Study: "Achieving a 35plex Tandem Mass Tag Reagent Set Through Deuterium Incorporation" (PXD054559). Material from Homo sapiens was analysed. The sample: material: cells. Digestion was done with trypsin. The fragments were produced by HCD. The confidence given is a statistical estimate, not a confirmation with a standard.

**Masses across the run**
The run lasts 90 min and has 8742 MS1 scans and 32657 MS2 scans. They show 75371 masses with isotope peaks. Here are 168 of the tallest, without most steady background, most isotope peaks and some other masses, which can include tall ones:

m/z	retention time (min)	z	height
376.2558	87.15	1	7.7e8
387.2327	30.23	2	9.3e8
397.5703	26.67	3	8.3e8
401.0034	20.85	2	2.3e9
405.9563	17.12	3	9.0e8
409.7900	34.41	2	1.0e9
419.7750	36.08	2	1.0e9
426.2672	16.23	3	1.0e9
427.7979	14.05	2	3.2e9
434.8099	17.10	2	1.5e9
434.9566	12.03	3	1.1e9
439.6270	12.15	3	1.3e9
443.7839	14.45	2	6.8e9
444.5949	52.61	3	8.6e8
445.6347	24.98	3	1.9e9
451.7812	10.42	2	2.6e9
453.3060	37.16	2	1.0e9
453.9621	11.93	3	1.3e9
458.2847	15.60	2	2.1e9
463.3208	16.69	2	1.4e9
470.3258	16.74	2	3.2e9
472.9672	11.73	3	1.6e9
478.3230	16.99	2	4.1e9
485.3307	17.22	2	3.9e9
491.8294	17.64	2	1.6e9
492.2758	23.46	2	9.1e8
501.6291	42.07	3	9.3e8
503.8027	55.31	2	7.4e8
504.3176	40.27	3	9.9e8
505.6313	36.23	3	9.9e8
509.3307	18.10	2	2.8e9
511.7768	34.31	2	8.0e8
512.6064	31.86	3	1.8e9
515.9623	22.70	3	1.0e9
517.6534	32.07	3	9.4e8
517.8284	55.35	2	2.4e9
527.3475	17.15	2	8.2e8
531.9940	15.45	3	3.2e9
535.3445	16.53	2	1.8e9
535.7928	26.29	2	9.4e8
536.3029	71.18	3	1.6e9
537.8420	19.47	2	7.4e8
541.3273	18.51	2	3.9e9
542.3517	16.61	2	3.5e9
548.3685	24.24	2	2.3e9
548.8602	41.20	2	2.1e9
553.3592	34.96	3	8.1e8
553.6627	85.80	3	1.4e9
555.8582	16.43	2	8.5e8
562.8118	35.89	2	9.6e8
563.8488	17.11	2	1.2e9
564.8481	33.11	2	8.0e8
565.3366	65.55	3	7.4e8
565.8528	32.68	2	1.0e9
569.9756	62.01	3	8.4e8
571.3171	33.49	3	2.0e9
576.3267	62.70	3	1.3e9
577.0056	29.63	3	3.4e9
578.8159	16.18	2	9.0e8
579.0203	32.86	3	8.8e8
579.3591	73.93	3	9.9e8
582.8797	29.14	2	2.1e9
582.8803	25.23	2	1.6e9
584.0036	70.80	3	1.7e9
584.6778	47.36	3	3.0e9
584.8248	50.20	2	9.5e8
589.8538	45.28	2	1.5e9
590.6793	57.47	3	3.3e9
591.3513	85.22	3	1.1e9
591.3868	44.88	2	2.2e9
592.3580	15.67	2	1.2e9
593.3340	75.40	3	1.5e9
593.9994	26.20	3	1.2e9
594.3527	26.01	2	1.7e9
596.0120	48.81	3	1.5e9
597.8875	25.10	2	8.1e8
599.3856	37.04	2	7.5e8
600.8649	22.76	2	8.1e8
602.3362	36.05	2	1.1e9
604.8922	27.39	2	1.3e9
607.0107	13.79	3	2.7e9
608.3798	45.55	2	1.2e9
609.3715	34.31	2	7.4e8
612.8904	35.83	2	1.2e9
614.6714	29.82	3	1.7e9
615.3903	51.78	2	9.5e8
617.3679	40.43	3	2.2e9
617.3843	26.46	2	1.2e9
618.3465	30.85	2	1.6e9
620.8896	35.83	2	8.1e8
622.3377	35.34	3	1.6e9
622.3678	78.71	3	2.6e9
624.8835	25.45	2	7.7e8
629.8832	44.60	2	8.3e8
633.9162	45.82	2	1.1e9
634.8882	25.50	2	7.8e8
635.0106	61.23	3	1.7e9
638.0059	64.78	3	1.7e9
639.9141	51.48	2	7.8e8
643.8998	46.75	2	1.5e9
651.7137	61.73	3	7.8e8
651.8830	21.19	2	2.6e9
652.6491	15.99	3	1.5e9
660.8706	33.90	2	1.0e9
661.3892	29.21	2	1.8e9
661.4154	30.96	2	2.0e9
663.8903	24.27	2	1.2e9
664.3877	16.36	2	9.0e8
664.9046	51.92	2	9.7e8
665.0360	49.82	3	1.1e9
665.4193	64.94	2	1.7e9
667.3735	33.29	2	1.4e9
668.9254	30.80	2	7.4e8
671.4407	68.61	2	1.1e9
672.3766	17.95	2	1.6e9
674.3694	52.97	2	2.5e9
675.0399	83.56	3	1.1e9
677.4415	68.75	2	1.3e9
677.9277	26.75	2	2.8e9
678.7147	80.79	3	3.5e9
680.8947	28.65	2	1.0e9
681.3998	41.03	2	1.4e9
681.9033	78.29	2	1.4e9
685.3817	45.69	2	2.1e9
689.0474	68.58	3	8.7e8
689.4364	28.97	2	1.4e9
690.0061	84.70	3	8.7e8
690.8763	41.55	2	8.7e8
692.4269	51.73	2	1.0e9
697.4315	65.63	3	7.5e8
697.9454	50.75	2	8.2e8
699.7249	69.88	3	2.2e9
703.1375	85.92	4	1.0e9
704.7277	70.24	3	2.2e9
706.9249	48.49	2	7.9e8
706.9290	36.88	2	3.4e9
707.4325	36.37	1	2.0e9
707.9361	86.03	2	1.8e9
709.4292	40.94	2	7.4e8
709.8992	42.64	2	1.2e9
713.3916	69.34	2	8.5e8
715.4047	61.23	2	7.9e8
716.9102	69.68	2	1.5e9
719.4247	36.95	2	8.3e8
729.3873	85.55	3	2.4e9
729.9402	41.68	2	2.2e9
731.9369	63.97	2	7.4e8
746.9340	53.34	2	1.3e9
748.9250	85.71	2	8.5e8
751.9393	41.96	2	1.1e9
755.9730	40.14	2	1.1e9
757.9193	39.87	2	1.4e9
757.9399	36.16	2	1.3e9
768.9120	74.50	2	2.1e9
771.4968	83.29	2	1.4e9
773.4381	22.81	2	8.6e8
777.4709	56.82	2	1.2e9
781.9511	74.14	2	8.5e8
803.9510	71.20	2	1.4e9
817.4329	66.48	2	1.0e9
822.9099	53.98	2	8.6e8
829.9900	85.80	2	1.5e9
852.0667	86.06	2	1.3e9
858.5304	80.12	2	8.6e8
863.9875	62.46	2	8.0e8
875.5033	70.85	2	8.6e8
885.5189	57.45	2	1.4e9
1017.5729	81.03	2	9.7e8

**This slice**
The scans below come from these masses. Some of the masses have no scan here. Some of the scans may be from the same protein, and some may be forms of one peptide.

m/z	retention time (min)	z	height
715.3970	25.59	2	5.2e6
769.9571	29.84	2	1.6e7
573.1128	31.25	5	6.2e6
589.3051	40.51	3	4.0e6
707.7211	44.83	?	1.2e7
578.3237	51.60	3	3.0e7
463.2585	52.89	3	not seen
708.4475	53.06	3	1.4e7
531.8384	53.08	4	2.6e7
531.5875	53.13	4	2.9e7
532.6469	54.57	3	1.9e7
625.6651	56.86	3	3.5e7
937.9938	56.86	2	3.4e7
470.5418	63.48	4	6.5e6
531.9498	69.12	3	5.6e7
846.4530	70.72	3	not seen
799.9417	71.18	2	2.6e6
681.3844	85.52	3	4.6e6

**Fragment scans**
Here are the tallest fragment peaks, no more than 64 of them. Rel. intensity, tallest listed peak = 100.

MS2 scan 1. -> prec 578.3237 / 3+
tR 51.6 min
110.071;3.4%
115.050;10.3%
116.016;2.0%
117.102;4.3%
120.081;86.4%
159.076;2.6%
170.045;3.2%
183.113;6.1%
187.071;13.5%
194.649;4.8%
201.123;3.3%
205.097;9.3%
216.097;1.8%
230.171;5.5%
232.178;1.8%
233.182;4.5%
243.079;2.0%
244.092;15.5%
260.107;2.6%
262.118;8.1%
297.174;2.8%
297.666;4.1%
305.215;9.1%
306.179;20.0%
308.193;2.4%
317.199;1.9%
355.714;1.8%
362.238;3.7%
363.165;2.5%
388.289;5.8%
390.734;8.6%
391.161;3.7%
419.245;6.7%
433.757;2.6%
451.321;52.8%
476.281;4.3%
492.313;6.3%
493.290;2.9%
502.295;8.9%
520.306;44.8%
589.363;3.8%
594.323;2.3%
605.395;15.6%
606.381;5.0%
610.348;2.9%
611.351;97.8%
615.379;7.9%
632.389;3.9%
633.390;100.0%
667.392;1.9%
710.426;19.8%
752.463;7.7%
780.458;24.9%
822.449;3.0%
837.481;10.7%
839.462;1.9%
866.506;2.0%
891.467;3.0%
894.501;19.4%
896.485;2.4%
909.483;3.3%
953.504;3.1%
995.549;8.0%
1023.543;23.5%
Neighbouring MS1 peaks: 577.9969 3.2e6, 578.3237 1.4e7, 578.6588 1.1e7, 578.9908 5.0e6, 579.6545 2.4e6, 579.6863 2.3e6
Peak labels: y1 +K[TMTpro] (451.321); y2 +C[Carbamidomethyl] (611.351); y2^2 (306.179); y3 +V (710.426); y3^2 (355.714); y4 +E (839.462); y5 +G (896.485); y6 +G (953.504); b1 +[TMTpro]-G (362.238); b3 +GT (520.306); b4 +L (633.390); b5 +F (780.458); b6 +G (837.481); b7 +G (894.501); b8 +E (1023.543); y2-NH3 (594.323); y2-NH3^2 (297.666); b3-H2O (502.295); b4-H2O (615.379); a3 (492.313); a4 (605.395); a5 (752.463); a7 (866.506); a8 (995.549); GG internal (115.050); GT internal (159.076); GE internal (187.071); FG internal (205.097); GGE internal (244.092); VC[Carbamidomethyl] internal (260.107); FGG internal (262.118); FGGE internal (391.161); immonium F (120.081); whole tag (305.215)
Ranking:
* [TMTpro]-GGTLFGGEVC[Carbamidomethyl]K[TMTpro] [very high]

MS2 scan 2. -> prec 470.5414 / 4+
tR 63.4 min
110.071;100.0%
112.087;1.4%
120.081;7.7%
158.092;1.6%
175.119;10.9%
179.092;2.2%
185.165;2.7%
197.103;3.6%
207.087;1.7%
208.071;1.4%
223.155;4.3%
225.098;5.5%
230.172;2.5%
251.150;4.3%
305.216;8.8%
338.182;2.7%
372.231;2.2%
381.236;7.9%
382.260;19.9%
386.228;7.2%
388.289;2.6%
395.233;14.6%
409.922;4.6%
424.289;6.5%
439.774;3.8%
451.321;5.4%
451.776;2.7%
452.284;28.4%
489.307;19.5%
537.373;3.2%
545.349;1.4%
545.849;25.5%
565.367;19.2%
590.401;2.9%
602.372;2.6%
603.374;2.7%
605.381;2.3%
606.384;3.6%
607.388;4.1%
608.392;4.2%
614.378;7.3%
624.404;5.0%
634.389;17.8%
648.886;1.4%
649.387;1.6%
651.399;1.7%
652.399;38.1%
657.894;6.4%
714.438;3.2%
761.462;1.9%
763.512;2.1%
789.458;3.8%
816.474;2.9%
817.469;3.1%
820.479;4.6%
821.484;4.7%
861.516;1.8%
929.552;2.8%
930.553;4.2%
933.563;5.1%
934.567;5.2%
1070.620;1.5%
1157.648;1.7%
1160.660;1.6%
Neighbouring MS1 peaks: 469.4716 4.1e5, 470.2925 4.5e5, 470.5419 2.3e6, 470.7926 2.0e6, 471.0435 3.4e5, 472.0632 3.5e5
Peak labels: y1 +R (175.119); y4 +GVK[TMTpro] (763.512); y4^2 (382.260); y5^2 +D (439.774); y6^2 +V (489.307); y7^2 +L (545.849); y8^2 +H (614.378); y8^3 (409.922); y9^2 +S (657.894); y10^2 +L (714.438); b1 +[TMTpro]-F (452.284); b2 +L (565.367); b3 +S (652.399); b4 +H (789.458); b4^2 (395.233); b5^2 +L (451.776); y1-NH3 (158.092); y2-NH3 (590.401); y5-NH3 (861.516); y9-H2O^2 (648.886); y9-NH3^2 (649.387); b3-H2O (634.389); b4-H2O^2 (386.228); a1 (424.289); a2 (537.373); a3 (624.404); a4 (761.462); SH-CO internal (197.103); SH-H2O internal (207.087); HL-CO internal (223.155); SH internal (225.098); HL internal (251.150); LSH internal (338.182); immonium H (110.071); immonium R-NH3 (112.087); immonium F (120.081); whole tag (305.216)
Ranking:
* [TMTpro]-FLSHLVDGVK[TMTpro]R [very high]

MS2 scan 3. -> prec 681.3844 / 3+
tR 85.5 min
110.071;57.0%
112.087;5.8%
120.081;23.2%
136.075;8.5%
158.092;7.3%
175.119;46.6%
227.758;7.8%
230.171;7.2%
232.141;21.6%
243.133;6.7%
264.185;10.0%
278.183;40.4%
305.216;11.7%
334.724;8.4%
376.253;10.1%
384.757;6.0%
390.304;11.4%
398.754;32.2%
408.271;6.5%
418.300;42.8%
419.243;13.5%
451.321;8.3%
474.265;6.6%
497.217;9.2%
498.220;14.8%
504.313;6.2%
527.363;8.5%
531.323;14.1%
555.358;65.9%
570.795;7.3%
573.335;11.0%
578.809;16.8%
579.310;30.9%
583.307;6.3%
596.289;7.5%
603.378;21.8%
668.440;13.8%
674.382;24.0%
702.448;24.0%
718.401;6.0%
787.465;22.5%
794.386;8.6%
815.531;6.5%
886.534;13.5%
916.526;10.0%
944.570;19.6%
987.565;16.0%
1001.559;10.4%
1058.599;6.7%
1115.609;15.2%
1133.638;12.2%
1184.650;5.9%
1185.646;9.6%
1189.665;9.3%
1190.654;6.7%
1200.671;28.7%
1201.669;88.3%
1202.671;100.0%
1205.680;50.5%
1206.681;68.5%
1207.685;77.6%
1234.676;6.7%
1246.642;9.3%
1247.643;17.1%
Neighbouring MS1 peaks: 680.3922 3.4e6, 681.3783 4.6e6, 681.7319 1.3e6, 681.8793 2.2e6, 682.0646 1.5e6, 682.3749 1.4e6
Peak labels: y1 +R (175.119); y2 +G (232.141); y4 +IE (474.265); y5 +V (573.335); y6 +T (674.382); y7 +I (787.465); y8 +V (886.534); y9 +D (1001.559); y10 +N (1115.609); y11 +M (1246.642); b1 +[TMTpro]-L (418.300); b2 +H (555.358); b2^2 (278.183); b3 +I (668.440); b3^2 (334.724); b4^2 +Q (398.754); b7^2 +MND (578.809); y1-NH3 (158.092); a1 (390.304); a2 (527.363); immonium H (110.071); immonium R-NH3 (112.087); whole tag (305.216)
Ranking:
* [TMTpro]-LHIQMNDVITVIEGR [very high]

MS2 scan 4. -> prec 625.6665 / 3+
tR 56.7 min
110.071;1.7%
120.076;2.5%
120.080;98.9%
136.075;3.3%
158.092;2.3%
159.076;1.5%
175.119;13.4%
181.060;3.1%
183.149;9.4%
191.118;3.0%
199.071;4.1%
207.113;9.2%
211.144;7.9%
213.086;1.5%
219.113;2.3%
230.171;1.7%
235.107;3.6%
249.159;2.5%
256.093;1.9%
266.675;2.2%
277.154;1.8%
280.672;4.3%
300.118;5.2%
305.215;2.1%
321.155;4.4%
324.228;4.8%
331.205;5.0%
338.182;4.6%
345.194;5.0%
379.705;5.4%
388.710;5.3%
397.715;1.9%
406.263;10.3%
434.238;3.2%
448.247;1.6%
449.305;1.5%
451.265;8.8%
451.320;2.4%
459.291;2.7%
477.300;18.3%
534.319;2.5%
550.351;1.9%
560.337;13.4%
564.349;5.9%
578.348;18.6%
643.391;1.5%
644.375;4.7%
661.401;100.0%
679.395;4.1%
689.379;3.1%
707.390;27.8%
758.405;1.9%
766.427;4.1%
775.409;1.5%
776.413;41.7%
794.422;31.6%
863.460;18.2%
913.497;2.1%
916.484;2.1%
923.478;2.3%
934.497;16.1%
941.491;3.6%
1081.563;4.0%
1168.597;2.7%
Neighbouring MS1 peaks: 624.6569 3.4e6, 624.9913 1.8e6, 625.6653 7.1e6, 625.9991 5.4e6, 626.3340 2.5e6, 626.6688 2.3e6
Peak labels: y1 +R (175.119); y2 +Y (338.182); y3 +L (451.265); y4 +I (564.349); y5 +P (661.401); y5^2 (331.205); y7 +SD (863.460); y8 +A (934.497); y9 +F (1081.563); y10 +S (1168.597); b1 +[TMTpro]-T (406.263); b2 +A (477.300); b3 +T (578.348); b4 +E (707.390); b5 +S (794.422); b6 +F (941.491); y1-NH3 (158.092); y2-NH3 (321.155); y3-NH3 (434.238); y5-NH3 (644.375); y8-H2O (916.484); b2-H2O (459.291); b3-H2O (560.337); b4-H2O (689.379); b5-H2O (776.413); b6-H2O (923.478); a2 (449.305); a3 (550.351); a4 (679.395); a5 (766.427); a6 (913.497); AS internal (159.076); PI-CO internal (183.149); FA-CO internal (191.118); SF-CO internal (207.113); PI internal (211.144); DP internal (213.086); FA internal (219.113); SF internal (235.107); LY-CO internal (249.159); LY internal (277.154); SDP internal (300.118); PIL internal (324.228); immonium F (120.080); immonium Y (136.075); whole tag (305.215)
Ranking:
* [TMTpro]-TATESFASDPILYR [very high]

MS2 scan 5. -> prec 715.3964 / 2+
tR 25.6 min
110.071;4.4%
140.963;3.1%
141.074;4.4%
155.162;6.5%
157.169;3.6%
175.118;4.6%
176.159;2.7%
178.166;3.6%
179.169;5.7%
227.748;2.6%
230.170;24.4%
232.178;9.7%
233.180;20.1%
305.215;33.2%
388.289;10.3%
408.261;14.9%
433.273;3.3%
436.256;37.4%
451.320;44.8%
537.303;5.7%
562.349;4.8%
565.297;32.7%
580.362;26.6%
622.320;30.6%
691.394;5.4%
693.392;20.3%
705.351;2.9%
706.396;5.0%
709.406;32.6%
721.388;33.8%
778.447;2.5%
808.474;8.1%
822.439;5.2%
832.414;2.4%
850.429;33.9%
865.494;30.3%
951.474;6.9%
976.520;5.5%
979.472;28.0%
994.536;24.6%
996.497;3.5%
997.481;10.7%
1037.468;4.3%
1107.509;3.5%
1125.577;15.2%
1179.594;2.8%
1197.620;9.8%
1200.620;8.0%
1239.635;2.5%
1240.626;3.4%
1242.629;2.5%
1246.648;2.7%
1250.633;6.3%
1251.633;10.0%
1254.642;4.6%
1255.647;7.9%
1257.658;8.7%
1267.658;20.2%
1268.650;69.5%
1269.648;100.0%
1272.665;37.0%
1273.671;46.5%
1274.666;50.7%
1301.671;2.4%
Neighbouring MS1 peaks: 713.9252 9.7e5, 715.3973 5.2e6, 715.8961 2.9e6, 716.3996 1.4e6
Peak labels: y1 +K[TMTpro] (451.320); y2 +E (580.362); y3 +E (709.406); y4 +V (808.474); y5 +G (865.494); y6 +E (994.536); b1 +[TMTpro]-M (436.256); b2 +E (565.297); b3 +G (622.320); b4 +V (721.388); b5 +E (850.429); b6 +E (979.472); y2-H2O (562.349); y3-H2O (691.394); y6-H2O (976.520); b5-H2O (832.414); a1 (408.261); a2 (537.303); a4 (693.392); a5 (822.439); a6 (951.474); p-H2O^2 (706.396); whole tag (305.215)
Ranking:
* [TMTpro]-MEGVEEK[TMTpro] [very high]

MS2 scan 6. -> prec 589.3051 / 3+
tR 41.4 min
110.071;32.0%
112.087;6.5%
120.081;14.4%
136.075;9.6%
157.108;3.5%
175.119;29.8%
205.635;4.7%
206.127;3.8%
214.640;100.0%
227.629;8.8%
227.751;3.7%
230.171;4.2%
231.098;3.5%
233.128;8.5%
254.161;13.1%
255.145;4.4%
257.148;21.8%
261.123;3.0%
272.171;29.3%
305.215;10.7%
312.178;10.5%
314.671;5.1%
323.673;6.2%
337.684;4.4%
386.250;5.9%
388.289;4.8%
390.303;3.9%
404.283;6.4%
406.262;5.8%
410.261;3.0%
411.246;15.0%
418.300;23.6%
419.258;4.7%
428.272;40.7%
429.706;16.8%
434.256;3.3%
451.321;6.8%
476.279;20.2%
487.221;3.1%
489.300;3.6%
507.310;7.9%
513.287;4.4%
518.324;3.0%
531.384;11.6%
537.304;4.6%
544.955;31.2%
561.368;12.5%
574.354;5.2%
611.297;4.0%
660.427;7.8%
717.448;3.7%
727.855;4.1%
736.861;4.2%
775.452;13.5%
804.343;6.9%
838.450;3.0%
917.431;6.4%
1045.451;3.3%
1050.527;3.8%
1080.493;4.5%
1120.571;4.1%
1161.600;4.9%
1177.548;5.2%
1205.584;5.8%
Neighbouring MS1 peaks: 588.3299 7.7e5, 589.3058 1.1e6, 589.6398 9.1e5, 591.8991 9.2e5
Peak labels: y1 +R (175.119); y6 (804.343); y7 +L (917.431); y8 +Y (1080.493); y9 +P (1177.548); b1 +[TMTpro]-N (419.258); b2 +G (476.279); y1-H2O (157.108); a3 (561.368); immonium R-NH3 (112.087); immonium Y (136.075); whole tag (305.215)
Ranking:
* [TMTpro]-NGIPYLNQEEER [high]

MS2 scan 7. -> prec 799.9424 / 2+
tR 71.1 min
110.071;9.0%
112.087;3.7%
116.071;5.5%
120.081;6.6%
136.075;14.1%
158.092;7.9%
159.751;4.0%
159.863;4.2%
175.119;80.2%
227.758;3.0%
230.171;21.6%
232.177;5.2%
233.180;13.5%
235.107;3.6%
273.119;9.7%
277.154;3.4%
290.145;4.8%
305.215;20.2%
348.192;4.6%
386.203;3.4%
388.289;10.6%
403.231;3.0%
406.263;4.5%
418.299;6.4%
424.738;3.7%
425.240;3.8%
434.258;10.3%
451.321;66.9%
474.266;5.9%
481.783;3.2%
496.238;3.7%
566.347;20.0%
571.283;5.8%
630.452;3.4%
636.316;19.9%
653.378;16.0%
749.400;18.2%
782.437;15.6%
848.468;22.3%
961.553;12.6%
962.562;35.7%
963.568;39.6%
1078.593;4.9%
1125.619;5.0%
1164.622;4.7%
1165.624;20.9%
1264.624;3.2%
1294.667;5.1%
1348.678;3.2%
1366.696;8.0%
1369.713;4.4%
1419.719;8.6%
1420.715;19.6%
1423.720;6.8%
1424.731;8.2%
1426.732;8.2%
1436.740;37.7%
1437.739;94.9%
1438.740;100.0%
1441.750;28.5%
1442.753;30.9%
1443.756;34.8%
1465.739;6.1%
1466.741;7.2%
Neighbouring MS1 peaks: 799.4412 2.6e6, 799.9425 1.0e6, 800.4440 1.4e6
Peak labels: y1 +R (175.119); y2 +D (290.145); y3 +L (403.231); y4 +A (474.266); y7^2 +VLY (425.240); y8 +I (962.562); y8^2 (481.783); y10 +SD (1164.622); b1 +[TMTpro]-E (434.258); b3 +SD (636.316); b4 +I (749.400); b5 +V (848.468); b6 +L (961.553); y1-NH3 (158.092); y2-NH3 (273.119); y3-NH3 (386.203); a1 (406.263); LYA internal (348.192); immonium R-NH3 (112.087); immonium Y (136.075); whole tag (305.215); y8 M+1 (963.568); y10 M+1 (1165.624)
Ranking:
* [TMTpro]-ESDIVLYALDR selected as M+1 [very high]

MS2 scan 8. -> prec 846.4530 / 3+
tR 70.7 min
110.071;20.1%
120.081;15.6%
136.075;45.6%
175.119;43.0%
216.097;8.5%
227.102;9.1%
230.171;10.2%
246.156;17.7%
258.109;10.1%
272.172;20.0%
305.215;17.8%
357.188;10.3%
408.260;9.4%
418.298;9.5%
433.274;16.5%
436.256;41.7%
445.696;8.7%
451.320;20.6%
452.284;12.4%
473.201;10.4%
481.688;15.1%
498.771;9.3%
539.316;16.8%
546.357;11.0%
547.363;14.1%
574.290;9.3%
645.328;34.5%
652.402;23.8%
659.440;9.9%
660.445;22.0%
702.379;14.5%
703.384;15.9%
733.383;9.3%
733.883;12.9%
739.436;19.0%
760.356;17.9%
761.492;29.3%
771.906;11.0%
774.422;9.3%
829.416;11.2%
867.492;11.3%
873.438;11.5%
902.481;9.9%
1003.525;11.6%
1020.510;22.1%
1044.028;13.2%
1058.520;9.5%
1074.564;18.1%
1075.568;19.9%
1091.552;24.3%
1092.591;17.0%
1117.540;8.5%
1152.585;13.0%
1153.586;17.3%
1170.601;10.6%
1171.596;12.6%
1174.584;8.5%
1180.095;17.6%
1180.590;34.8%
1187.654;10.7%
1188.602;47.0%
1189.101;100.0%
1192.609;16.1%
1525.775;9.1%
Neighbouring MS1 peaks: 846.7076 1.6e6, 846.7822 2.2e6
Peak labels: y1 +R (175.119); y2 +P (272.172); b1 +[TMTpro]-F (452.284); b2 +S (539.316); b3 +L (652.402); b4 +S (739.436); b5 +Q (867.492); b8 +ESS (1170.601); y6-NH3 (774.422); y7-NH3 (902.481); y8-NH3 (1003.525); y9-NH3 (1074.564); y10-NH3 (1187.654); b8-H2O (1152.585); immonium F (120.081); immonium Y (136.075); whole tag (305.215); y9-NH3 M+1 (1075.568); b8-H2O M+1 (1153.586); b8 M+1 (1171.596)
Ranking:
* [TMTpro]-FSLSQESSYIATQYSLRPR [high]

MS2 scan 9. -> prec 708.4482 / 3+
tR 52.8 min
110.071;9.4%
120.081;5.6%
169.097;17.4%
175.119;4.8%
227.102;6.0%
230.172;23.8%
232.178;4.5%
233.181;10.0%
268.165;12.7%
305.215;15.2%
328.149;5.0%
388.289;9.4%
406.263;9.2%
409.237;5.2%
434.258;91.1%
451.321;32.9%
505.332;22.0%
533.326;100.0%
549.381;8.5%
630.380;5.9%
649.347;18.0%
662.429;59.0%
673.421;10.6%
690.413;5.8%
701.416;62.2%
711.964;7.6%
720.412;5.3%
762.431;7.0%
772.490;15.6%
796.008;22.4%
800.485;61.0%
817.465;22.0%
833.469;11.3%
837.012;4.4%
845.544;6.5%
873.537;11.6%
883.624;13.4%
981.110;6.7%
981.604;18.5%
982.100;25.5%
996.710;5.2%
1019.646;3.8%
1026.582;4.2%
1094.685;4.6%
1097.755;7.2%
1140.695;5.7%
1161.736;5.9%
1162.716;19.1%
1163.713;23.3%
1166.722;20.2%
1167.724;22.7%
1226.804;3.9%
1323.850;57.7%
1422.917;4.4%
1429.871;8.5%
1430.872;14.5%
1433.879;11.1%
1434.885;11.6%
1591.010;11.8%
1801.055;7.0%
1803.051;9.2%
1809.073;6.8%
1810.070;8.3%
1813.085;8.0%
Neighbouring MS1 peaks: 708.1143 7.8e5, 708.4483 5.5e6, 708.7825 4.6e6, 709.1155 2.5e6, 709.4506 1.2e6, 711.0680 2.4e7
Peak labels: y1 +K[TMTpro] (451.321); y2 +K[TMTpro] (883.624); y3 +L (996.710); y4 +T (1097.755); y4^2 (549.381); y5 +E (1226.804); y6 +P (1323.850); y6^2 (662.429); y7 +V (1422.917); y7^2 (711.964); y9 +PA (1591.010); y9^2 (796.008); y10^2 +V (845.544); b1 +[TMTpro]-E (434.258); b2 +V (533.326); b3 +P (630.380); b4 +A (701.416); b5 +V (800.485); b7 +PE (1026.582); b10^2 +TLK[TMTpro] (837.012); a1 (406.263); a2 (505.332); a4 (673.421); a5 (772.490); PA internal (169.097); PE internal (227.102); VPA internal (268.165); PET internal (328.149); PETLK[TMTpro] internal (873.537); whole tag (305.215)
Ranking:
* [TMTpro]-EVPAVPETLK[TMTpro]K[TMTpro] [very high]
Looks chimeric with: [TMTpro]-AASDIAMTELPPTHPIR (3+, m/z 708.72): y1 (175.119); b4 (649.347); y6 (720.412); b5 (762.431); y7 (817.465); b6 (833.469)

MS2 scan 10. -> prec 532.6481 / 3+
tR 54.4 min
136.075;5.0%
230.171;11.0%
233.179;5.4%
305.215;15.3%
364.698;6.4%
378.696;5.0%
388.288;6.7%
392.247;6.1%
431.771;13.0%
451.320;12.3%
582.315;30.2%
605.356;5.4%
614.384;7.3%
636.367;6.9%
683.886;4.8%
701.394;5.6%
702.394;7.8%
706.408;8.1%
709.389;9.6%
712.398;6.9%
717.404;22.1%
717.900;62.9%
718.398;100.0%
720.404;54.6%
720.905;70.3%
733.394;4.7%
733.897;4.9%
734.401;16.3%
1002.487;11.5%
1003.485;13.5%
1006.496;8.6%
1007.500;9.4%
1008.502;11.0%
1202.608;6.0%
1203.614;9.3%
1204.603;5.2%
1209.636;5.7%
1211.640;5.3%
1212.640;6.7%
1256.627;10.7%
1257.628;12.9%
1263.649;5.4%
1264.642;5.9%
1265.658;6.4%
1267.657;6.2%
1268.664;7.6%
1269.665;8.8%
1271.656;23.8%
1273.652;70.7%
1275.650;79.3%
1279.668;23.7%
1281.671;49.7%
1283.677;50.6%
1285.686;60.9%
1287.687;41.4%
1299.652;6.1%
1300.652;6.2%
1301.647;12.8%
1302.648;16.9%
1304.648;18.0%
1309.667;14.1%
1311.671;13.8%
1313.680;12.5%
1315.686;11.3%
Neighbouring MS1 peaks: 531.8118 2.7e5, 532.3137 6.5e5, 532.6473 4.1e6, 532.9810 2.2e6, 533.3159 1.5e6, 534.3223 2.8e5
Peak labels: none
Ranking: none found

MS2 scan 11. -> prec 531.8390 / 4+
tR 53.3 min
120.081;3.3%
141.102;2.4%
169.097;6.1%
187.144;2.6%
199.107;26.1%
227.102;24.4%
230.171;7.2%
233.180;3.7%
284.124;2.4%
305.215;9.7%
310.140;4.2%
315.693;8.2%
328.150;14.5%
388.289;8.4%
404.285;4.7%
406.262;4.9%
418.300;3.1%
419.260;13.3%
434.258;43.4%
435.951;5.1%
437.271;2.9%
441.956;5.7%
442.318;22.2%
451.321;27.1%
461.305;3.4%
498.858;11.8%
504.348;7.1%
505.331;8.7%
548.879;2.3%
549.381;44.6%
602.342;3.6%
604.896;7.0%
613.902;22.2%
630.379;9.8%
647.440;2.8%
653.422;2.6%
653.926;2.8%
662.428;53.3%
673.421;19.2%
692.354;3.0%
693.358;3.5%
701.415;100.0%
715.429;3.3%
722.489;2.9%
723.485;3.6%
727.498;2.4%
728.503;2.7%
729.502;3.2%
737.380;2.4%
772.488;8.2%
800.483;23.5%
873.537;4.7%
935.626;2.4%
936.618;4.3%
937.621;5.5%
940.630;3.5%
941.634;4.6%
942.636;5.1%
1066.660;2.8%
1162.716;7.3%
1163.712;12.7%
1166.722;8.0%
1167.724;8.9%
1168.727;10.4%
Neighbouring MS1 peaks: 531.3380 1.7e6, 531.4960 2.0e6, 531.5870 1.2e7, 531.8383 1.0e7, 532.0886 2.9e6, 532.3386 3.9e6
Peak labels: y1 +K[TMTpro] (451.321); y2^2 +K[TMTpro] (442.318); y3^2 +L (498.858); y4^2 +T (549.381); y5^2 +E (613.902); y6^2 +P (662.428); y6^3 (441.956); b1 +[TMTpro]-E (434.258); b3 +VP (630.379); b4 +A (701.415); b5 +V (800.483); y5-H2O^2 (604.896); y6-H2O^2 (653.422); a1 (406.262); a2 (505.331); a4 (673.421); a5 (772.488); PA-CO internal (141.102); PA internal (169.097); PE-CO internal (199.107); PE internal (227.102); PET-H2O internal (310.140); PET internal (328.150); TLK[TMTpro] internal (647.440); PETLK[TMTpro] internal (873.537); whole tag (305.215); y6-H2O^2 M+1 (653.926)
Ranking:
* [TMTpro]-EVPAVPETLK[TMTpro]K[TMTpro] selected as M+1 [very high]

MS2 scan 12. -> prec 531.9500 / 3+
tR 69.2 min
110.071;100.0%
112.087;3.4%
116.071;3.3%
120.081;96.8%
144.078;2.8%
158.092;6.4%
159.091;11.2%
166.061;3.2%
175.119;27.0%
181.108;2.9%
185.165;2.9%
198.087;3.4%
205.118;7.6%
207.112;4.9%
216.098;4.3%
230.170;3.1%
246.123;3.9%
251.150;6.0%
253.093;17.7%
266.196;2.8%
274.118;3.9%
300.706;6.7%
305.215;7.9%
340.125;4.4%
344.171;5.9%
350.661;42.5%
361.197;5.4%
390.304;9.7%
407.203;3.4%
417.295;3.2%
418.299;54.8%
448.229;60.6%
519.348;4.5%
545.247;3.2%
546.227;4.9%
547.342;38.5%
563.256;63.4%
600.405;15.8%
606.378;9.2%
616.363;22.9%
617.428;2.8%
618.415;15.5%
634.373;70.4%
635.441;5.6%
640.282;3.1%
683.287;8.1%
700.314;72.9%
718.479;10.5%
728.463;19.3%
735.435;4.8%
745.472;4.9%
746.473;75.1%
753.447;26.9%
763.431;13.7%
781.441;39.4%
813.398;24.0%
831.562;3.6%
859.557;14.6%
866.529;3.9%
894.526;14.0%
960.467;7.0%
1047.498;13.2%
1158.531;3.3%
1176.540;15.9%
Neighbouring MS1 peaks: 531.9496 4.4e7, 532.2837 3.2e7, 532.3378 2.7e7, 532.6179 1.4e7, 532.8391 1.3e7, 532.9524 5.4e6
Peak labels: y1 +R (175.119); y2 +W (361.197); y3 +S (448.229); y4 +D (563.256); y5 +H (700.314); y5^2 (350.661); y6 +L (813.398); y6^2 (407.203); y7 +F (960.467); y8 +S (1047.498); y9 +E (1176.540); b1 +[TMTpro]-L (418.299); b2 +E (547.342); b3 +S (634.373); b4 +F (781.441); b5 +L (894.526); y1-NH3 (158.092); y2-NH3 (344.171); y4-H2O (545.247); y4-NH3 (546.227); y5-NH3 (683.287); y9-H2O (1158.531); b3-H2O (616.363); b4-H2O (763.431); a1 (390.304); a2 (519.348); a3 (606.378); a4 (753.447); a5 (866.529); SW-CO internal (246.123); LH internal (251.150); HD internal (253.093); SW internal (274.118); HDS internal (340.125); immonium H (110.071); immonium R-NH3 (112.087); immonium F (120.081); immonium W (159.091); whole tag (305.215)
Ranking:
* [TMTpro]-LESFLHDSWR [very high]

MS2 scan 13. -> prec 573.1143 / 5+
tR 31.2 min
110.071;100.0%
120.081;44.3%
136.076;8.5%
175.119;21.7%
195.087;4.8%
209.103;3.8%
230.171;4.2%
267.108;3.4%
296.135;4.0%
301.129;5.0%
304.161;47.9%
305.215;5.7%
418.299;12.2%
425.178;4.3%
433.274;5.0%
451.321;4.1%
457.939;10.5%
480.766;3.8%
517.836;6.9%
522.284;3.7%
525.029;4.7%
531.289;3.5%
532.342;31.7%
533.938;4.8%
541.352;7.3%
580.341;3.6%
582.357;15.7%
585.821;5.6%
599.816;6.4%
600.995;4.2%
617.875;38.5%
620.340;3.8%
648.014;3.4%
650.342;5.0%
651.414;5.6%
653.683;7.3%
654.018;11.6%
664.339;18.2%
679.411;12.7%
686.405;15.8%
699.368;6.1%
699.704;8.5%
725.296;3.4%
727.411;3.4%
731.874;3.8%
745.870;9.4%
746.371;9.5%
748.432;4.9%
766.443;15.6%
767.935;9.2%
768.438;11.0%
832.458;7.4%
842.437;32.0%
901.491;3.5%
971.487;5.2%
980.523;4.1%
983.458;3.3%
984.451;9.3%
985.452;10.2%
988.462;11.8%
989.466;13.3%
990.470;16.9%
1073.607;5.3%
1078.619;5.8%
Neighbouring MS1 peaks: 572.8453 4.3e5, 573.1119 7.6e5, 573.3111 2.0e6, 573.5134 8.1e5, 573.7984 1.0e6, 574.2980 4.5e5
Peak labels: y1 +R (175.119); y6^2 (517.836); y7^2 +E (582.357); y8^2 +A (617.875); y9^2 +H (686.405); y9^3 (457.939); y10^2 +Y (767.935); y11^2 +E (832.458); y12^3 +H (600.995); y14^3 +GT (653.683); y15^3 +H (699.368); b1 +[TMTpro]-L (418.299); b2 +N (532.342); b3 +F (679.411); b4 +S (766.443); b6^2 +HG (480.766); b7^2 +T (531.289); b8^2 +H (599.816); b9^2 +E (664.339); b10^2 +Y (745.870); b4-H2O (748.432); b7-H2O^2 (522.284); a3 (651.414); HG internal (195.087); HA internal (209.103); HE internal (267.108); HGT internal (296.135); YH internal (301.129); GTHE internal (425.178); immonium H (110.071); immonium F (120.081); immonium Y (136.076); whole tag (305.215); y14^3 M+1 (654.018); y15^3 M+1 (699.704); b10^2 M+1 (746.371); y10^2 M+1 (768.438)
Ranking:
* [TMTpro]-LNFSHGTHEYHAETIK[TMTpro]NVR [very high]

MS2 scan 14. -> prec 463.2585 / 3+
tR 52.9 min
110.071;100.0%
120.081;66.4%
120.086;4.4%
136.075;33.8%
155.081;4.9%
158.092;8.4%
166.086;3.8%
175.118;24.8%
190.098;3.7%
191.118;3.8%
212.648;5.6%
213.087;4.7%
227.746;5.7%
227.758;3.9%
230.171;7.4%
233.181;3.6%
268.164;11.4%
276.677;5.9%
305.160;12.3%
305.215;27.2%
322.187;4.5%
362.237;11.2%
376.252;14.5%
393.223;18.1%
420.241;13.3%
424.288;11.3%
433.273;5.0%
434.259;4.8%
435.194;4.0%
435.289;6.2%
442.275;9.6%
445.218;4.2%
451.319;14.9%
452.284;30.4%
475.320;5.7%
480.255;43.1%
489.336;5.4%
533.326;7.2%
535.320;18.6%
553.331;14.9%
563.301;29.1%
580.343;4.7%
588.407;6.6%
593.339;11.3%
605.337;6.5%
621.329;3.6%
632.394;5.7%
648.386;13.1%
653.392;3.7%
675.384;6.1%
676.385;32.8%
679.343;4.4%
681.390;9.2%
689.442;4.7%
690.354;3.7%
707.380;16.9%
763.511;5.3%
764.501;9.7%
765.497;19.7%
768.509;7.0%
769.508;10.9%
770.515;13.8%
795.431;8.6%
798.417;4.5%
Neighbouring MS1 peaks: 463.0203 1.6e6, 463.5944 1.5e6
Peak labels: y1 +R (175.118); y2 +F (322.187); y3 +A (393.223); y4 +S (480.255); y5 +L (593.339); y6 +N (707.380); b1 +[TMTpro]-F (452.284); b2 +T (553.331); b3 +Q (681.390); b4 +N (795.431); y1-NH3 (158.092); y2-NH3 (305.160); y6-NH3 (690.354); b2-H2O (535.320); a1 (424.288); a3 (653.392); immonium F (120.081); whole tag (305.215)
Ranking:
* [TMTpro]-FTQNLSAFR [very high]

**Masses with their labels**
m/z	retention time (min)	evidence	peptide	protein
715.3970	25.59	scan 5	[TMTpro]-MEGVEEK[TMTpro]	RPL7
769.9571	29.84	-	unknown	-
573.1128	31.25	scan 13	[TMTpro]-LNFSHGTHEYHAETIK[TMTpro]NVR	PKM
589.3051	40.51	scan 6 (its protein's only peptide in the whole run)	[TMTpro]-NGIPYLNQEEER	PARN (rests on one peptide)
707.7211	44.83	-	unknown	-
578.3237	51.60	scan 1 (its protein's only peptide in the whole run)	[TMTpro]-GGTLFGGEVC[Carbamidomethyl]K[TMTpro]	TMPO (rests on one peptide)
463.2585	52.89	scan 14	[TMTpro]-FTQNLSAFR	XPO7
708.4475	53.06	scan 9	[TMTpro]-EVPAVPETLK[TMTpro]K[TMTpro]	RPL7
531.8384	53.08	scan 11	[TMTpro]-EVPAVPETLK[TMTpro]K[TMTpro] selected as M+1	RPL7
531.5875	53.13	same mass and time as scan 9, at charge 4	[TMTpro]-EVPAVPETLK[TMTpro]K[TMTpro]	RPL7
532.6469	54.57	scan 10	unknown	-
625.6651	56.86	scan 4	[TMTpro]-TATESFASDPILYR	PKM
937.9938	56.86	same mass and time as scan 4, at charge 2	[TMTpro]-TATESFASDPILYR	PKM
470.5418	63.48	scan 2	[TMTpro]-FLSHLVDGVK[TMTpro]R	XPO7
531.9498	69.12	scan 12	[TMTpro]-LESFLHDSWR	RPL7L1
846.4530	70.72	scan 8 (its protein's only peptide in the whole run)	[TMTpro]-FSLSQESSYIATQYSLRPR	LBR (rests on one peptide)
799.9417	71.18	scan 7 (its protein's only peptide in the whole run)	[TMTpro]-ESDIVLYALDR selected as M+1	METTL15 (or a close relative) (rests on one peptide)
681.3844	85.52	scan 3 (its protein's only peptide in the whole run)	[TMTpro]-LHIQMNDVITVIEGR	TNK2 (rests on one peptide)

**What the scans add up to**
- Scans 2 and 14: 2 peptides of Exportin-7 (XPO7, Q9UIA9). These scans cover residues 303-313 and 1058-1066 of its 1087 residues.
- Scans 4 and 13: 2 peptides of Pyruvate kinase PKM (PKM, P14618). These scans cover residues 74-106 of its 531 residues.
- Scans 5, 9 and 11: 2 peptides of Large ribosomal subunit protein uL30 (RPL7, P18124). These scans cover residues 1-7 and 10-20 of its 248 residues.